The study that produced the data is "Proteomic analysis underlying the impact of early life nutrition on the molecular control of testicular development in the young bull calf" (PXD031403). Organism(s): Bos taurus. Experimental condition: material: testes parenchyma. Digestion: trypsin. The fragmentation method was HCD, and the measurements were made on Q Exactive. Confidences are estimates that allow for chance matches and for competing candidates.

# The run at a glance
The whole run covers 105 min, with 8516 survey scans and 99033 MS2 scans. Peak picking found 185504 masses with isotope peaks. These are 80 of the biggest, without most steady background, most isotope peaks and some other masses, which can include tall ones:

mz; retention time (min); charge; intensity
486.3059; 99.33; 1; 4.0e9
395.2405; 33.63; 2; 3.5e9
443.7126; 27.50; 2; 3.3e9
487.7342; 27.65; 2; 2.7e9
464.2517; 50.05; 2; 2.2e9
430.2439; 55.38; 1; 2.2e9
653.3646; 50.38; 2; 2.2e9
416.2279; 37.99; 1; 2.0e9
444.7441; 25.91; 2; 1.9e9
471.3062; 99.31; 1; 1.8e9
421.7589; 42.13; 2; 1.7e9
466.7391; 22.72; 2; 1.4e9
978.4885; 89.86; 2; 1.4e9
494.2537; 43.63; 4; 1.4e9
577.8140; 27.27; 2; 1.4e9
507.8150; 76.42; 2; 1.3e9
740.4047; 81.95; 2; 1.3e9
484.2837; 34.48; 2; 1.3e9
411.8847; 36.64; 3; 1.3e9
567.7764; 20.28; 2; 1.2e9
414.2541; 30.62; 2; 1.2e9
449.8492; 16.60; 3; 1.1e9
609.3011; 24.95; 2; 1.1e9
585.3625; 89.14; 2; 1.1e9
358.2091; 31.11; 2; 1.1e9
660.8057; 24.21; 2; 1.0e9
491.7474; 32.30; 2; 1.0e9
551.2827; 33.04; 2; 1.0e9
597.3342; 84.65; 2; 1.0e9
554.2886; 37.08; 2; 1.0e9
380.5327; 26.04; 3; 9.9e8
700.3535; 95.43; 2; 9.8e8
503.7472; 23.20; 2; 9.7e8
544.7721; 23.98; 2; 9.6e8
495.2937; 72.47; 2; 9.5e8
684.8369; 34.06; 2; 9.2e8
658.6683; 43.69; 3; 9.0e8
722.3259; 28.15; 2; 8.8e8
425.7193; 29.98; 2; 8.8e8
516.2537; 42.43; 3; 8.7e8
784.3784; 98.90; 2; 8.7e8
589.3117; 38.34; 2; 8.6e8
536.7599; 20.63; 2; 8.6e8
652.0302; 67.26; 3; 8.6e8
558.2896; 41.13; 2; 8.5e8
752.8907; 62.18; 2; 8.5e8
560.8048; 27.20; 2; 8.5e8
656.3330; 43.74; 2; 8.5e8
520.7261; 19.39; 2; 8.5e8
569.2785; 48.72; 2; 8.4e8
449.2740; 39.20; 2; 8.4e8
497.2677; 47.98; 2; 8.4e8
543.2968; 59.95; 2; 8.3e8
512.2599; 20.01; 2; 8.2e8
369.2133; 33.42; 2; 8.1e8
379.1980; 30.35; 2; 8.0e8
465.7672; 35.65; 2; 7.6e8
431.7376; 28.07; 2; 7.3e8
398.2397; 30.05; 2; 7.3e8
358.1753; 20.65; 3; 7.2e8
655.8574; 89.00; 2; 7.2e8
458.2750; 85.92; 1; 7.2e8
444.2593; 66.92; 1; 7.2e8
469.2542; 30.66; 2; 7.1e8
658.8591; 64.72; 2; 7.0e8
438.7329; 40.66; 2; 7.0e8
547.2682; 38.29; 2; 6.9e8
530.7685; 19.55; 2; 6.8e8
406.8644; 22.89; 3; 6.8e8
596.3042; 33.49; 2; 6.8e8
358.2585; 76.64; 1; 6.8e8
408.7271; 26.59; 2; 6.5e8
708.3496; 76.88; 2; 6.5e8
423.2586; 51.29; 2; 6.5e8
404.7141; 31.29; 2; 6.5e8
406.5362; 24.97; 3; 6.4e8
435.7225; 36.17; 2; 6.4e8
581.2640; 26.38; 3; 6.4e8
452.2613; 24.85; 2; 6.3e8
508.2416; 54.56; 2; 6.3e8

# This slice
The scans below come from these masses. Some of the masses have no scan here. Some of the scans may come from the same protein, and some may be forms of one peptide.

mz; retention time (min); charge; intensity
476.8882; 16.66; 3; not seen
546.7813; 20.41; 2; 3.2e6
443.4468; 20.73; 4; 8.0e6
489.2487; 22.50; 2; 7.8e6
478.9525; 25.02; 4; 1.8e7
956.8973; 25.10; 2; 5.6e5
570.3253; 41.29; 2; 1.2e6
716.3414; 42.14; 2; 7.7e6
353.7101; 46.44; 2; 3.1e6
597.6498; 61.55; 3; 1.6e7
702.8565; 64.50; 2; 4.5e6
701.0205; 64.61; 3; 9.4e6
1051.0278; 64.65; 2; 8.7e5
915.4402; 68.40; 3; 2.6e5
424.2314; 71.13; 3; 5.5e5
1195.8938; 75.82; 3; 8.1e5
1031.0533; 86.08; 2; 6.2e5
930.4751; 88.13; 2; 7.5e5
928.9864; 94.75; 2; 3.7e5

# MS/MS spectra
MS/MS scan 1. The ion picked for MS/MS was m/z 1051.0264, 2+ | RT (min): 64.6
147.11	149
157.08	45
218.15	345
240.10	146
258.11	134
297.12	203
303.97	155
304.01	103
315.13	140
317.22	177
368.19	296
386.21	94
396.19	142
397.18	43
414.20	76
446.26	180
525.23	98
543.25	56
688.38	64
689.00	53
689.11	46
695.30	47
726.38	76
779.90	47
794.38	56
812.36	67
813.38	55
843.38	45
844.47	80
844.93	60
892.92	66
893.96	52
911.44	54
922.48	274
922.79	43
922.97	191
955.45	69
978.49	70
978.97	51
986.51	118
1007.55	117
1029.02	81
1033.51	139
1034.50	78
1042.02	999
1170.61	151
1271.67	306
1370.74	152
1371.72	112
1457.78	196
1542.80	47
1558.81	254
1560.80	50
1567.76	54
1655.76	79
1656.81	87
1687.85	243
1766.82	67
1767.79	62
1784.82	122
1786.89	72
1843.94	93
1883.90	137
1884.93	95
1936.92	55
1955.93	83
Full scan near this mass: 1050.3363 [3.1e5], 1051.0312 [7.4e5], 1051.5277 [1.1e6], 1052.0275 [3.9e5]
Best hit: EQGVETSVTYYRLEEVAK
ID confidence: 99%
Other candidates: -
Fragment ions: {"y(1) +K": 147.11, "y(2) +A": 218.15, "y(3) +V": 317.22, "y(4) +E": 446.26, "y(6) +LE": 688.38, "y(8) +YR": 1007.55, "y(9) +Y": 1170.61, "y(10) +T": 1271.67, "y(11) +V": 1370.74, "y(12) +S": 1457.78, "y(13) +T": 1558.81, "y(13)++": 779.90, "y(14) +E": 1687.85, "y(15) +V": 1786.89, "y(15)++": 893.96, "y(16) +G": 1843.94, "y(16)++": 922.48, "y(17)++ +Q": 986.51, "b(2) +EQ": 258.11, "b(3) +G": 315.13, "b(4) +V": 414.20, "b(5) +E": 543.25, "b(15)": 1784.82, "b(15)++": 892.92, "b(16) +V": 1883.90, "b(2)-H2O": 240.10, "b(3)-H2O": 297.12, "b(4)-H2O": 396.19, "b(4)-NH3": 397.18, "b(5)-H2O": 525.23, "b(8)-H2O": 812.36, "b(15)-H2O": 1766.82, "b(15)-NH3": 1767.79, "b(17)-H2O": 1936.92, "parent-H2O++": 1042.02}

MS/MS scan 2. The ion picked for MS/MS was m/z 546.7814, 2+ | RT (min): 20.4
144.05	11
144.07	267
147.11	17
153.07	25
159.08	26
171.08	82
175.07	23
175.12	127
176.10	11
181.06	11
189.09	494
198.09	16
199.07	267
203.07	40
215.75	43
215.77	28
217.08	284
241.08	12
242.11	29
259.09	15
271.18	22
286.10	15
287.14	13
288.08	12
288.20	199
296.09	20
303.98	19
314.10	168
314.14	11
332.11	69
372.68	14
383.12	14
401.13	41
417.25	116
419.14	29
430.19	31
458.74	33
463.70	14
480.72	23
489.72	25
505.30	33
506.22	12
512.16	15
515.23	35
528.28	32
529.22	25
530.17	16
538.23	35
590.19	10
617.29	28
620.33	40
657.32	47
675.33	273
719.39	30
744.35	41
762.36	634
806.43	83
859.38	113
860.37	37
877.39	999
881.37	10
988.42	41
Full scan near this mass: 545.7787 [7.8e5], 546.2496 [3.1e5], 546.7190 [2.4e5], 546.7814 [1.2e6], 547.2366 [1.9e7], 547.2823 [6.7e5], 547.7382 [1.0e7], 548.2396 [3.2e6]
Best hit: TGQSVDSGTIK
ID confidence: 90%
Other candidates: -
Fragment ions: {"y(1) +K": 147.11, "y(5)": 505.30, "y(6) +D": 620.33, "y(7) +V": 719.39, "y(8) +S": 806.43, "b(2) +TG": 159.08, "b(3) +Q": 287.14, "y(9)-H2O++": 458.74}
Another precursor seems to contribute: DTDSEEEIR (2+, m/z 547.24): y(1) 175.12, b(2) 217.08, y(2) 288.20, b(3) 332.11, y(3) 417.25, b(4) 419.14, y(5) 675.33, y(6) 762.36, y(7) 877.39

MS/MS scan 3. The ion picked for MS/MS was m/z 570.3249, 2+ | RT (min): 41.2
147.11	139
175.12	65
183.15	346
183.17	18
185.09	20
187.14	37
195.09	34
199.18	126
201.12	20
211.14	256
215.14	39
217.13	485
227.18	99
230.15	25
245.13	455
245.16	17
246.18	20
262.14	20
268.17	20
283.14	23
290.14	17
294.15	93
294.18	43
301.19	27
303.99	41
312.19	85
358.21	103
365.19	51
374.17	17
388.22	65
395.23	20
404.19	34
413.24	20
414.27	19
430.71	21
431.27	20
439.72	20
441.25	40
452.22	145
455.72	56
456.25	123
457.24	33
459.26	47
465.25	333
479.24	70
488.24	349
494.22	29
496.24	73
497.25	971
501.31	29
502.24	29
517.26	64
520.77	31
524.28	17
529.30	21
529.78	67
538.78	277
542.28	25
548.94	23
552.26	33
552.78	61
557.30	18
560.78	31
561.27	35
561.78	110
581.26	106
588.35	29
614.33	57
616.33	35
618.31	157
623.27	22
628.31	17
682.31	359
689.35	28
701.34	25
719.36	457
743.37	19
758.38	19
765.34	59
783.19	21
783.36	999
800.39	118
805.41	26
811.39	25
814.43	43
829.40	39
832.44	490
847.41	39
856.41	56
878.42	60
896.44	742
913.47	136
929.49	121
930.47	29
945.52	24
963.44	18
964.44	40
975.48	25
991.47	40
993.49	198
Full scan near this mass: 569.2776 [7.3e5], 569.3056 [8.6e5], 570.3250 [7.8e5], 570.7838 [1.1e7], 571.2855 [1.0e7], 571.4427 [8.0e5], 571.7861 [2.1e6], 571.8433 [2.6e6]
Best hit: ILLGEGPANQK
ID confidence: 98%
Other candidates: -
Fragment ions: {"y(1) +K": 147.11, "y(5)": 557.30, "y(6) +G": 614.33, "y(7) +E": 743.37, "y(8) +G": 800.39, "y(9) +L": 913.47, "y(9)++": 457.24, "b(2) +IL": 227.18, "y(8)-NH3": 783.36, "y(9)-NH3": 896.44, "a(2)": 199.18, "internal LLGE": 413.24}

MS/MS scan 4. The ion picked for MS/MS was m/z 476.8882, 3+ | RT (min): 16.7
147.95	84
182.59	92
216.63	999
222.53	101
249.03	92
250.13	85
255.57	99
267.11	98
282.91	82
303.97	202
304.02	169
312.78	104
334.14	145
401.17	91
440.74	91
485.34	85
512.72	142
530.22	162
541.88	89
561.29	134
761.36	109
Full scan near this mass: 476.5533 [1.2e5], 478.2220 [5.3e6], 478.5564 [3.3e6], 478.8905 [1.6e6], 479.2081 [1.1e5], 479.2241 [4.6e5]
Best hit: RDEEHELDQEK selected as M+1
ID confidence: 70%
Other candidates: -
Fragment ions: {"y(6)": 761.36, "b(3) +RDE": 401.17, "b(4) +E": 530.22, "b(5)++ +H": 334.14, "b(8)++ +ELD": 512.72}

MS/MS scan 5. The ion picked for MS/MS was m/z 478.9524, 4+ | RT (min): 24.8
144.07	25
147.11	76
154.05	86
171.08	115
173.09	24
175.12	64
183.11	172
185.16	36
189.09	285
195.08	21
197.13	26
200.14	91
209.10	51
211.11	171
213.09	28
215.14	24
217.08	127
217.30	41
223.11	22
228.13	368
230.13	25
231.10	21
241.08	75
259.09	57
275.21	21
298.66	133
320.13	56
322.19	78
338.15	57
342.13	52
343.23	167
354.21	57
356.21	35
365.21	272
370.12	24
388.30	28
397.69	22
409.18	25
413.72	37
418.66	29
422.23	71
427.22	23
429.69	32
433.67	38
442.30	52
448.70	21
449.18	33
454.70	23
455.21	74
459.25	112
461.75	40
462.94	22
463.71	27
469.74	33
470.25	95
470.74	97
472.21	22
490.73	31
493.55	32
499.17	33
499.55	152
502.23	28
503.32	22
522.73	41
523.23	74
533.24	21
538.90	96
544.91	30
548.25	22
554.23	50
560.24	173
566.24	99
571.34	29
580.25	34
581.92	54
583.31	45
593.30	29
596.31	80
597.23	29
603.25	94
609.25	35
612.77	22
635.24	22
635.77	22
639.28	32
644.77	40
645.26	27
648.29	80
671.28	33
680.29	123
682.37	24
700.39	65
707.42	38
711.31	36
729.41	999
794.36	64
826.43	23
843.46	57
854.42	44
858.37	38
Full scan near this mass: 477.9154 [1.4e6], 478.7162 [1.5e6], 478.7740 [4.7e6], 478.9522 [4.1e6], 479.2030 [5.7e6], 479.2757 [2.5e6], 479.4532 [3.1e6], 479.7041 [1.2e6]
Best hit: SEEAHAEDSVM[Oxidation]DHHFR
ID confidence: 99%
Other candidates: -
Fragment ions: {"y(1) +R": 175.12, "y(2) +F": 322.19, "y(3) +H": 459.25, "y(3)++": 230.13, "y(4) +H": 596.31, "y(4)++": 298.66, "y(6) +M[Oxidation]D": 858.37, "y(6)++": 429.69, "y(8)++ +SV": 522.73, "y(9)++ +D": 580.25, "y(10)++ +E": 644.77, "y(11)++ +A": 680.29, "y(12)+++ +H": 499.55, "y(13)+++ +A": 523.23, "y(14)+++ +E": 566.24, "y(15)+++ +E": 609.25, "b(2) +SE": 217.08, "y(6)-CH4SO": 794.36, "y(6)-CH4SO++": 397.69, "y(8)-CH4SO++": 490.73, "y(9)-CH4SO++": 548.25, "y(10)-CH4SO++": 612.77, "y(10)-H2O++": 635.77, "y(11)-CH4SO++": 648.29, "y(11)-H2O++": 671.28, "a(2)": 189.09, "internal EAH-H2O": 320.13, "internal EAH": 338.15, "internal EAHA": 409.18}
Another precursor seems to contribute: EEEEVPVK (2+, m/z 479.74): y(1) 147.11, b(2) 259.09, y(3) 343.23, y(4) 442.30, y(5) 571.34, y(6) 700.39

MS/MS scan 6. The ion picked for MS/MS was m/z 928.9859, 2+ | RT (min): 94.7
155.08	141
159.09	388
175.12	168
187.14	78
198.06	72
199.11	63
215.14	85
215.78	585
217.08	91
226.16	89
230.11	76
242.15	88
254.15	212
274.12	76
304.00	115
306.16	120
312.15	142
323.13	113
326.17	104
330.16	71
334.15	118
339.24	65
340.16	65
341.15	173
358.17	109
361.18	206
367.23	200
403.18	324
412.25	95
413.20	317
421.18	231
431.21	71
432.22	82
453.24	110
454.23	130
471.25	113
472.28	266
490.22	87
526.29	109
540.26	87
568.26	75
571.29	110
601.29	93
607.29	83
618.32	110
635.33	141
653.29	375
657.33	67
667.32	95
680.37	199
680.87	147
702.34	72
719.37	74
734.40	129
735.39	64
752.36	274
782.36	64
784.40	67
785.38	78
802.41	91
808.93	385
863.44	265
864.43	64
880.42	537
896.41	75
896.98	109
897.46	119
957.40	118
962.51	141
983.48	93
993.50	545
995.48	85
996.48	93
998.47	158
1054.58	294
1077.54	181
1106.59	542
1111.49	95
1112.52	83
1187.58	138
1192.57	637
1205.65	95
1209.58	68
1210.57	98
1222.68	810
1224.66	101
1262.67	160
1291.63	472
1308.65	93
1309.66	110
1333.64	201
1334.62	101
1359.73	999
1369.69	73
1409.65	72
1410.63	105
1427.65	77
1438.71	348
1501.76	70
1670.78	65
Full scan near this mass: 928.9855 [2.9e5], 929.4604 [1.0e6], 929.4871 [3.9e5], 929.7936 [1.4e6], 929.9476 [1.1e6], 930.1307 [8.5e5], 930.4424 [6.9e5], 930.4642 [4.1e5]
Best hit: LSGVMM[Oxidation]PAPIQDLEALR
ID confidence: 75%
Other candidates: LSGVM[Oxidation]MPAPIQDLEALR (confidence 15%)
The fragments leave the site open.
Fragment ions, assuming the first: {"y(1) +R": 175.12, "y(9)": 1054.58, "y(11) +PA": 1222.68, "b(13)": 1369.69, "y(4)-NH3": 471.25, "y(11)-NH3": 1205.65, "y(16)-H2O++": 863.44, "b(6)-CH4SO": 571.29, "b(8)-H2O": 785.38, "parent-CH4SO++": 896.98}

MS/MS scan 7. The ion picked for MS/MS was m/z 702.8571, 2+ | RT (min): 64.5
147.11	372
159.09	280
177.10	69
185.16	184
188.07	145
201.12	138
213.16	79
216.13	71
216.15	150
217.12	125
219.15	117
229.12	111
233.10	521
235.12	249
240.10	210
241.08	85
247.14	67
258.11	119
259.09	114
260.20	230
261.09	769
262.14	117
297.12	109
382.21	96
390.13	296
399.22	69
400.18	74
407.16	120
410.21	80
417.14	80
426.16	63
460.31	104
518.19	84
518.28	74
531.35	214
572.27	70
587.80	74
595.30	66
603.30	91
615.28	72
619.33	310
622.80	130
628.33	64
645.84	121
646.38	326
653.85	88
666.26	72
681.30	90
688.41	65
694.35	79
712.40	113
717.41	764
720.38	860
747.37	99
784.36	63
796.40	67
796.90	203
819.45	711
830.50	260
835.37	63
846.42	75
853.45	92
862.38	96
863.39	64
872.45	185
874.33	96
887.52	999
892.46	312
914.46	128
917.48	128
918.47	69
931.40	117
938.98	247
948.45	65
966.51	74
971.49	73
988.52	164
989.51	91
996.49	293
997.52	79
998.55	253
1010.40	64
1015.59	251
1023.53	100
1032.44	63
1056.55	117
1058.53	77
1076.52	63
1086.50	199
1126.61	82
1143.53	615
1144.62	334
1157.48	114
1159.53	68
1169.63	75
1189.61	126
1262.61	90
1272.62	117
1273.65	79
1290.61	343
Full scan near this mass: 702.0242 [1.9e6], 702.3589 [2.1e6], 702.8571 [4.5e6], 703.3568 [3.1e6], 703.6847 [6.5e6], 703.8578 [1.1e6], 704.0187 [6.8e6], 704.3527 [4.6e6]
Best hit: MEEQGLADASLLK
ID confidence: 99%
Other candidates: -
Fragment ions: {"y(1) +K": 147.11, "y(2) +L": 260.20, "y(4) +SL": 460.31, "y(5) +A": 531.35, "y(6) +D": 646.38, "y(7) +A": 717.41, "y(8) +L": 830.50, "y(9) +G": 887.52, "y(10) +Q": 1015.59, "y(11) +E": 1144.62, "b(2) +ME": 261.09, "b(3) +E": 390.13, "b(4) +Q": 518.19, "y(10)-NH3": 998.55, "y(11)-H2O": 1126.61, "y(12)-H2O++": 628.33, "a(2)": 233.10, "parent-NH3++": 694.35, "internal ADA": 258.11}
Another precursor seems to contribute: IVDRIDSDGDGFVTTEELK (3+, m/z 703.68): b(2) 213.16, y(4) 518.28, y(5) 619.33, b(6) 712.40, y(6) 720.38, y(7) 819.45, b(8) 914.46, y(8) 966.51, b(10) 1086.50, b(11) 1143.53

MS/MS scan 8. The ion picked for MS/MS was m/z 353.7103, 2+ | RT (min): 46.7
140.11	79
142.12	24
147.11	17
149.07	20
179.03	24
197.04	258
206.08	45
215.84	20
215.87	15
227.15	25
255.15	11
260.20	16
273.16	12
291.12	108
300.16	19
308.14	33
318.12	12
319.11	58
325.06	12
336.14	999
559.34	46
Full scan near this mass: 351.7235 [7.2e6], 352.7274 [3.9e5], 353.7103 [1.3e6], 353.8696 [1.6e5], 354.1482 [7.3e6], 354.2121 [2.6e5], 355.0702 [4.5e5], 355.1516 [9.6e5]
Best hit: no confident match

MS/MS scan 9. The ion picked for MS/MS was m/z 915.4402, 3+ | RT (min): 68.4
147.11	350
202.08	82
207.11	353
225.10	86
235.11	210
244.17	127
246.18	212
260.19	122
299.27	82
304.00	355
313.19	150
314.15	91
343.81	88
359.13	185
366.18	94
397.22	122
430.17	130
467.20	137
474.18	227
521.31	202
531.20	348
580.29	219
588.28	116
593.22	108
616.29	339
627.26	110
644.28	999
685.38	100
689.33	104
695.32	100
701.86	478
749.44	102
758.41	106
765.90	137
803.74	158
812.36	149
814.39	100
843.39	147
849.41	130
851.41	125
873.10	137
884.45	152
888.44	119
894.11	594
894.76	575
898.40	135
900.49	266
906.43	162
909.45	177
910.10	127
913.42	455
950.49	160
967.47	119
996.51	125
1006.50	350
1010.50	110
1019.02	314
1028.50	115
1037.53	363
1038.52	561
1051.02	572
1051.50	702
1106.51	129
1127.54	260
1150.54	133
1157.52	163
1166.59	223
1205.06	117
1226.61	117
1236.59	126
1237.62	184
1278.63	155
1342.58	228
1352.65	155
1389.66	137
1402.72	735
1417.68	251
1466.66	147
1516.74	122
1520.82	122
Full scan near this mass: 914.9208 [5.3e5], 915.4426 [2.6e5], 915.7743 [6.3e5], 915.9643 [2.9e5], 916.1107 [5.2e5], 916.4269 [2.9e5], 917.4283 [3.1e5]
Best hit: [Acetyl]-M[Oxidation]FHGIPATPGM[Oxidation]GAPGNKPELYEEVK
ID confidence: 90%
Other candidates: -
Fragment ions: {"y(1) +K": 147.11, "y(2) +V": 246.18, "y(7)": 909.45, "y(8) +P": 1006.50, "y(12)": 1402.72, "y(12)++": 701.86, "y(14)++ +GA": 765.90, "y(20)++": 1051.02, "b(3) +[Acetyl]-M[Oxidation]FH": 474.18, "b(4) +G": 531.20, "b(5) +I": 644.28, "b(7) +PA": 812.36, "b(8) +T": 913.42, "b(13)": 1342.58, "y(20)-CH4SO++": 1019.02, "y(22)-NH3++": 1127.54, "b(4)-CH4SO": 467.20, "b(12)-H2O++": 627.26, "a(5)": 616.29, "internal PGNK": 397.22, "internal PGM[Oxidation]GA": 430.17}

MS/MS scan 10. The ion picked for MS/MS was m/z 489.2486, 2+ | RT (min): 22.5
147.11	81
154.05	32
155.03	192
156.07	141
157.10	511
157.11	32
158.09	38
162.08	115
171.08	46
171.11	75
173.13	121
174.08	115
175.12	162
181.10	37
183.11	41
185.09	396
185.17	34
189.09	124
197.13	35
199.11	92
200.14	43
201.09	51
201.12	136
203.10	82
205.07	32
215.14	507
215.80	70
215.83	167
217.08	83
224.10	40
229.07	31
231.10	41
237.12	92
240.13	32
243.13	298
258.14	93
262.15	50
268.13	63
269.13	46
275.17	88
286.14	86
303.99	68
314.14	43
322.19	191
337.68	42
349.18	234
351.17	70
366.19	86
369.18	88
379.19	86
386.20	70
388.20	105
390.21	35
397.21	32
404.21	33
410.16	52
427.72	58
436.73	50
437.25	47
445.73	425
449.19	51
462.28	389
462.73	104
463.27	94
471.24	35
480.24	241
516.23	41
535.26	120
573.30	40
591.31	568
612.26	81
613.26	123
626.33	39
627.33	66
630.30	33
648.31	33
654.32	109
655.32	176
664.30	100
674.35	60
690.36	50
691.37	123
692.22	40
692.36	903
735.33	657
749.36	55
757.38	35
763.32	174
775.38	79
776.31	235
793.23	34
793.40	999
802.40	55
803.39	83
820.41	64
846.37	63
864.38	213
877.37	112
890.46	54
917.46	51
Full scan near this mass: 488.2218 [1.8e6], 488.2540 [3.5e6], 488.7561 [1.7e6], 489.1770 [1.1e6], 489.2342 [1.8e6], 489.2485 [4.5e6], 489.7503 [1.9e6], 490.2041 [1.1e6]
Best hit: SPTTELSSR
ID confidence: 99%
Other candidates: -
Fragment ions: {"y(1) +R": 175.12, "y(2) +S": 262.15, "y(3) +S": 349.18, "y(5) +EL": 591.31, "y(6) +T": 692.36, "y(7) +T": 793.40, "y(7)++": 397.21, "y(8) +P": 890.46, "y(8)++": 445.73, "b(2) +SP": 185.09, "b(3) +T": 286.14, "b(5) +TE": 516.23, "b(8) +LSS": 803.39, "y(1)-NH3": 158.09, "y(5)-H2O": 573.30, "y(6)-H2O": 674.35, "y(6)-H2O++": 337.68, "y(7)-H2O++": 388.20, "y(8)-H2O++": 436.73, "b(3)-H2O": 268.13, "b(4)-H2O": 369.18, "a(2)": 157.10, "a(3)": 258.14, "a(8)": 775.38, "parent-H2O++": 480.24, "internal PT-CO": 171.11, "internal LS-CO": 173.13, "internal PT-H2O": 181.10, "internal LS-H2O": 183.11, "internal PT": 199.11, "internal LS": 201.12, "internal TT": 203.10, "internal TE": 231.10}
Another precursor seems to contribute: LEAEMEQK (2+, m/z 489.23): y(1) 147.11, b(2) 243.13, y(2) 275.17, y(3) 404.21, y(4) 535.26, y(5) 664.30, y(6) 735.33, y(7) 864.38

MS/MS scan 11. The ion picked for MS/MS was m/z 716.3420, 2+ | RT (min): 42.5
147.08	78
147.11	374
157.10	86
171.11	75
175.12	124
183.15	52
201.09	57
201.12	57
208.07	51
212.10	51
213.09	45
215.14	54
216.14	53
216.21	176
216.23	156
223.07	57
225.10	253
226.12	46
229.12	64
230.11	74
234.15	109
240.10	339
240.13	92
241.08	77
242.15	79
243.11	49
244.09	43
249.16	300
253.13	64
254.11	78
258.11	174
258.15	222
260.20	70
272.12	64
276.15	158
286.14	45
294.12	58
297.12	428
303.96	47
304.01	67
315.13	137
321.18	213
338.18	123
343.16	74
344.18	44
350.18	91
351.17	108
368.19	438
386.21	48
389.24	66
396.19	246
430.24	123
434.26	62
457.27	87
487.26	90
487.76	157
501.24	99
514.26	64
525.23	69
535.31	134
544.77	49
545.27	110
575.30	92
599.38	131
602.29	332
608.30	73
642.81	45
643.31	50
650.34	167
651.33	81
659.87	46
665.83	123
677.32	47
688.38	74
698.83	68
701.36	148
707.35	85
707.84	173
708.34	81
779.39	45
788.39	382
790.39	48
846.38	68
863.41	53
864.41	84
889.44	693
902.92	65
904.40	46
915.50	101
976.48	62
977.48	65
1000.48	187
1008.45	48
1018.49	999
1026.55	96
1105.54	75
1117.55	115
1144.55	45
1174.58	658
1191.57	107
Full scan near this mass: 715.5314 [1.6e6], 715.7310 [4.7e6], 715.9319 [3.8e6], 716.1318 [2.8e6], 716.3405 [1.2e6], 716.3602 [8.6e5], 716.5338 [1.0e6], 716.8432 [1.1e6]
Compared with scan 1, this peptide measures about 669.37 Da lighter. The peaks in common include that scan's b(2) and b(3). Moved by the same mass: that scan's y(8) to 338.18 (y(2) here), y(9) to 501.24 (y(3) here), y(10) to 602.29 (y(4) here), y(11) to 701.36 (y(5) here), y(12) to 788.39 (y(6) here).
Best hit: EQGVETSVTYYR
ID confidence: 99%
Other candidates: -
Fragment ions: {"y(1) +R": 175.12, "y(2) +Y": 338.18, "y(3) +Y": 501.24, "y(4) +T": 602.29, "y(5) +V": 701.36, "y(6) +S": 788.39, "y(7) +T": 889.44, "y(8) +E": 1018.49, "y(9) +V": 1117.55, "y(10) +G": 1174.58, "b(2) +EQ": 258.11, "b(3) +G": 315.13, "y(8)-H2O": 1000.48, "y(11)-NH3++": 643.31, "b(2)-H2O": 240.10, "b(2)-NH3": 241.08, "b(3)-H2O": 297.12, "b(4)-H2O": 396.19, "b(5)-H2O": 525.23, "a(2)": 230.11, "internal GV": 157.10, "internal VT": 201.12, "internal VE": 229.12, "internal GVE": 286.14}

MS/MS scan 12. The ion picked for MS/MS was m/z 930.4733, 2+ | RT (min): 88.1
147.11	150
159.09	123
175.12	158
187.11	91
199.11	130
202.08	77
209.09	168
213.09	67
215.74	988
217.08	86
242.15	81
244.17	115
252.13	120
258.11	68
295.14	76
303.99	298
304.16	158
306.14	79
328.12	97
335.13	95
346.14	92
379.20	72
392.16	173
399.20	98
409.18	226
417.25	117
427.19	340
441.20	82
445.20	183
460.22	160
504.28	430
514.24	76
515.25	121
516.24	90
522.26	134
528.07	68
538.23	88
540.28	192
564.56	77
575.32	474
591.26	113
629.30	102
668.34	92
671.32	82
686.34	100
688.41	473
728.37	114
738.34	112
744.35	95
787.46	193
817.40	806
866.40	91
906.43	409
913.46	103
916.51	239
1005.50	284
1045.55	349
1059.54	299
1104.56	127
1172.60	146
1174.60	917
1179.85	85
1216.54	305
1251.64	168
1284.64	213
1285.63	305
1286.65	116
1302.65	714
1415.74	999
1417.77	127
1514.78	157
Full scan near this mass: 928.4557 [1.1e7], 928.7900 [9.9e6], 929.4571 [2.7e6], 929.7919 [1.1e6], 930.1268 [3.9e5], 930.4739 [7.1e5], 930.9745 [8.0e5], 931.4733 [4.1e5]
Best hit: GGSGSVLQEEEVLASLER
ID confidence: 99%
Other candidates: -
Fragment ions: {"y(1) +R": 175.12, "y(2) +E": 304.16, "y(3) +L": 417.25, "y(4) +S": 504.28, "y(5) +A": 575.32, "y(6) +L": 688.41, "y(7) +V": 787.46, "y(8) +E": 916.51, "y(9) +E": 1045.55, "y(10) +E": 1174.60, "y(11) +Q": 1302.65, "y(12) +L": 1415.74, "y(13) +V": 1514.78, "b(3) +GGS": 202.08, "b(5) +GS": 346.14, "b(6) +V": 445.20, "b(8) +LQ": 686.34, "b(13)": 1285.63, "y(11)-H2O": 1284.64, "b(5)-H2O": 328.12, "b(6)-H2O": 427.19, "b(7)-H2O": 540.28, "b(8)-H2O": 668.34, "internal SV": 187.11, "internal LQ": 242.15, "internal QE": 258.11}

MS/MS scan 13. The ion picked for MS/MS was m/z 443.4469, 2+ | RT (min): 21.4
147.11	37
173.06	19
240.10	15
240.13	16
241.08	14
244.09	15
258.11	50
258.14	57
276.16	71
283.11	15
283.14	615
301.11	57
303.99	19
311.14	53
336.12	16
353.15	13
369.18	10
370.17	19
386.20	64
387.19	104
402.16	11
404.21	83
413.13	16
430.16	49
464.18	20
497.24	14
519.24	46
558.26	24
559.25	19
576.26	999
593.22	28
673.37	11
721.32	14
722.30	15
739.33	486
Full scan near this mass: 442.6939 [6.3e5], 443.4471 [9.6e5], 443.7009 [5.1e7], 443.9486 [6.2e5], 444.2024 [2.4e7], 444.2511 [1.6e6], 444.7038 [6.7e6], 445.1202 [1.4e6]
Best hit: none found

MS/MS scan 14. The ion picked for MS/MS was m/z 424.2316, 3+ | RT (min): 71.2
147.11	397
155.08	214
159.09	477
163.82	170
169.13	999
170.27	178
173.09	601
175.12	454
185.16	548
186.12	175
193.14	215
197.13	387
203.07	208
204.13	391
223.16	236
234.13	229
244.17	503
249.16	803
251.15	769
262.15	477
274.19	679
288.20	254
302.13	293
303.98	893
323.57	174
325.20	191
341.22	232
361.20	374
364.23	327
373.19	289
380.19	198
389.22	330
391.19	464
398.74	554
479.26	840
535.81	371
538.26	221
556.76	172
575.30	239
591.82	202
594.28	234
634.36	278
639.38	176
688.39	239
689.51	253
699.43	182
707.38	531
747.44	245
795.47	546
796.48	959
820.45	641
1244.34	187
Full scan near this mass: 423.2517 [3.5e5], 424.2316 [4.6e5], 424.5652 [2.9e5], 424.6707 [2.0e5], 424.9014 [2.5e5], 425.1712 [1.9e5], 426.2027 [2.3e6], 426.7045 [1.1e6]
Best hit: AELHLLDFQGK
ID confidence: 99%
Other candidates: -
Fragment ions: {"y(1) +K": 147.11, "y(2) +G": 204.13, "y(4) +FQ": 479.26, "y(5) +D": 594.28, "y(6) +L": 707.38, "y(7) +L": 820.45, "y(9)++ +LH": 535.81, "y(2)-H2O": 186.12, "y(10)-NH3++": 591.82, "a(2)": 173.09, "internal LHL": 364.23, "internal ELH": 380.19}

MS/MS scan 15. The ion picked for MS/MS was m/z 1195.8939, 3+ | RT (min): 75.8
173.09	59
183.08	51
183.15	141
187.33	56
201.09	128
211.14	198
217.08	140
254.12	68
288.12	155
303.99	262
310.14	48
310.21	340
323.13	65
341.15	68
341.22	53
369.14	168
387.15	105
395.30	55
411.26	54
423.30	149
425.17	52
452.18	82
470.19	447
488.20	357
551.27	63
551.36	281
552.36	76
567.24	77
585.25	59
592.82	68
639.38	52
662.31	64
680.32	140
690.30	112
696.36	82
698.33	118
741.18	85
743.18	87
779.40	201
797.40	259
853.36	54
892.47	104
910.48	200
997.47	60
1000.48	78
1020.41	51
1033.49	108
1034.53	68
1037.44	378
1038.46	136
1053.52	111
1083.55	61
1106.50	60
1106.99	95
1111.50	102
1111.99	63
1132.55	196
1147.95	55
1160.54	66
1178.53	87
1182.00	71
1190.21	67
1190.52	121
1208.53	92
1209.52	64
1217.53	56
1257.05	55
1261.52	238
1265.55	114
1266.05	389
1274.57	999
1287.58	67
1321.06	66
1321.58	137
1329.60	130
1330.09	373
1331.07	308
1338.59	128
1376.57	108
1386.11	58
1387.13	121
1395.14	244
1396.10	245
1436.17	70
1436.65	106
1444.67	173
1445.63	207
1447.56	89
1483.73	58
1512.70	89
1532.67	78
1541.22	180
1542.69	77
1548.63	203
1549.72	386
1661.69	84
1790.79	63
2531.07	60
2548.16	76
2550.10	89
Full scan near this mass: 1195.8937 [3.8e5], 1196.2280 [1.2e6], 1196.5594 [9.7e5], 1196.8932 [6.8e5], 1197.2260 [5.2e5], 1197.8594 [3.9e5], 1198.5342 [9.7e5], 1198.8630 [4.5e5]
Best hit: EAADTPIVIQPASATETTQLTADSHPSYHTDGFN
ID confidence: 99%
Other candidates: -
Fragment ions: {"y(4)": 452.18, "y(7) +YHT": 853.36, "y(9) +PS": 1037.44, "y(11) +SH": 1261.52, "y(12) +D": 1376.57, "y(14) +TA": 1548.63, "y(15) +L": 1661.69, "y(20)++": 1111.50, "y(22)++ +SA": 1190.52, "y(24) +PA": 2548.16, "y(24)++": 1274.57, "y(25)++ +Q": 1338.59, "y(26)++ +I": 1395.14, "y(27)++ +V": 1444.67, "y(29)++ +PI": 1549.72, "b(2) +EA": 201.09, "b(4) +AD": 387.15, "b(5) +T": 488.20, "b(6) +P": 585.25, "b(7) +I": 698.33, "b(8) +V": 797.40, "b(9) +I": 910.48, "y(9)-NH3": 1020.41, "y(22)-NH3++": 1182.00, "y(23)-NH3++": 1217.53, "y(24)-NH3": 2531.07, "y(24)-H2O++": 1265.55, "y(24)-NH3++": 1266.05, "y(25)-H2O++": 1329.60, "y(25)-NH3++": 1330.09, "y(26)-H2O++": 1386.11, "y(27)-NH3++": 1436.17, "y(29)-NH3++": 1541.22, "b(2)-H2O": 183.08, "b(3)-H2O": 254.12, "b(4)-H2O": 369.14, "b(5)-H2O": 470.19, "b(6)-H2O": 567.24, "b(7)-H2O": 680.32, "b(8)-H2O": 779.40, "b(9)-H2O": 892.47, "a(2)": 173.09, "parent-NH3+++": 1190.21, "internal PI-CO": 183.15, "internal PI": 211.14, "internal DT": 217.08, "internal ADT": 288.12, "internal PIV": 310.21, "internal VIQ": 341.22, "internal TPIV": 411.26, "internal PIVI": 423.30}

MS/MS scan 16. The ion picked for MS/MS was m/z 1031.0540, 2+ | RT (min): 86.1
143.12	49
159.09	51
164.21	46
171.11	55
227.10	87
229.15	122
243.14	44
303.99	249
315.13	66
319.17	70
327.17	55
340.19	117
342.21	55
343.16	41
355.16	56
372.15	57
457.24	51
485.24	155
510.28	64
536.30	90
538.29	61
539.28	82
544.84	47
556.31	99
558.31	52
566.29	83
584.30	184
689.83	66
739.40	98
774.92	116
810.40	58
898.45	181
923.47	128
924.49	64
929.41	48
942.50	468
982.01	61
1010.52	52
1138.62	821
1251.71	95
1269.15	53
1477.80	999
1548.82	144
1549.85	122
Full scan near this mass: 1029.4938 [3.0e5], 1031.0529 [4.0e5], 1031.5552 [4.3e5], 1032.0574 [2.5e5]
Best hit: GIVN[Deamidated]GAAPELPVPTSGPLAGSR
ID confidence: 85%
Other candidates: -
Fragment ions: {"y(3) +GSR": 319.17, "y(10)": 942.50, "y(12) +PV": 1138.62, "y(13) +L": 1251.71, "y(15) +PE": 1477.80, "y(15)++": 739.40, "y(16)++ +A": 774.92, "b(2) +GI": 171.11, "b(7)": 584.30, "b(9) +PE": 810.40, "b(10) +L": 923.47, "y(10)-H2O": 924.49, "b(7)-H2O": 566.29, "a(2)": 143.12, "a(7)": 556.31, "internal PE": 227.10, "internal EL": 243.14, "internal N[Deamidated]GAA": 315.13, "internal PEL": 340.19, "internal VN[Deamidated]GA": 343.16, "internal PVPTSG": 539.28}

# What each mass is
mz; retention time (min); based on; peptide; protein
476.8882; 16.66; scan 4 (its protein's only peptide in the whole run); RDEEHELDQEK selected as M+1 (uncertain); DGCR8, if the peptide is right (rests on one peptide)
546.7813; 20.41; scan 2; TGQSVDSGTIK; GOPC
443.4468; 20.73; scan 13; unassigned; -
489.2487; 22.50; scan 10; SPTTELSSR; WIPF3
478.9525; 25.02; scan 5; SEEAHAEDSVM[Oxidation]DHHFR; SERBP1
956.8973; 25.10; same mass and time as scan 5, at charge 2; SEEAHAEDSVM[Oxidation]DHHFR; SERBP1
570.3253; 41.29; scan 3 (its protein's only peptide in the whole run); ILLGEGPANQK; ZNHIT2 (rests on one peptide)
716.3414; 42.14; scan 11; EQGVETSVTYYR; CYB5B
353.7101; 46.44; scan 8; unassigned; -
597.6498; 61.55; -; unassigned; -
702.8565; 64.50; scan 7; MEEQGLADASLLK; ATXN10
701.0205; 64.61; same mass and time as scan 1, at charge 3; EQGVETSVTYYRLEEVAK; CYB5B
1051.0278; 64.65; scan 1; EQGVETSVTYYRLEEVAK; CYB5B
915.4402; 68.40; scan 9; [Acetyl]-M[Oxidation]FHGIPATPGM[Oxidation]GAPGNKPELYEEVK; VPS28
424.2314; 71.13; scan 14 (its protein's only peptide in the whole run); AELHLLDFQGK; UTP11L (rests on one peptide)
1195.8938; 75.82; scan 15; EAADTPIVIQPASATETTQLTADSHPSYHTDGFN; DNAJC5
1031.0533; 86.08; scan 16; GIVN[Deamidated]GAAPELPVPTSGPLAGSR; ATP6V1B2
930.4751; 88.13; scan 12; GGSGSVLQEEEVLASLER; UBAP1
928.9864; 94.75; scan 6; LSGVMM[Oxidation]PAPIQDLEALR (site uncertain); ATXN10

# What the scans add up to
- Scans 1 and 11: 2 peptides of Cytochrome b5 type B (CYB5B, A0ABI0P008). These scans cover residues 17-34 of its 150 residues.
- Scans 6 and 7: 2 peptides of Ataxin-10 (ATXN10, Q2TBW0). These scans cover residues 11-27 and 439-451 of its 475 residues.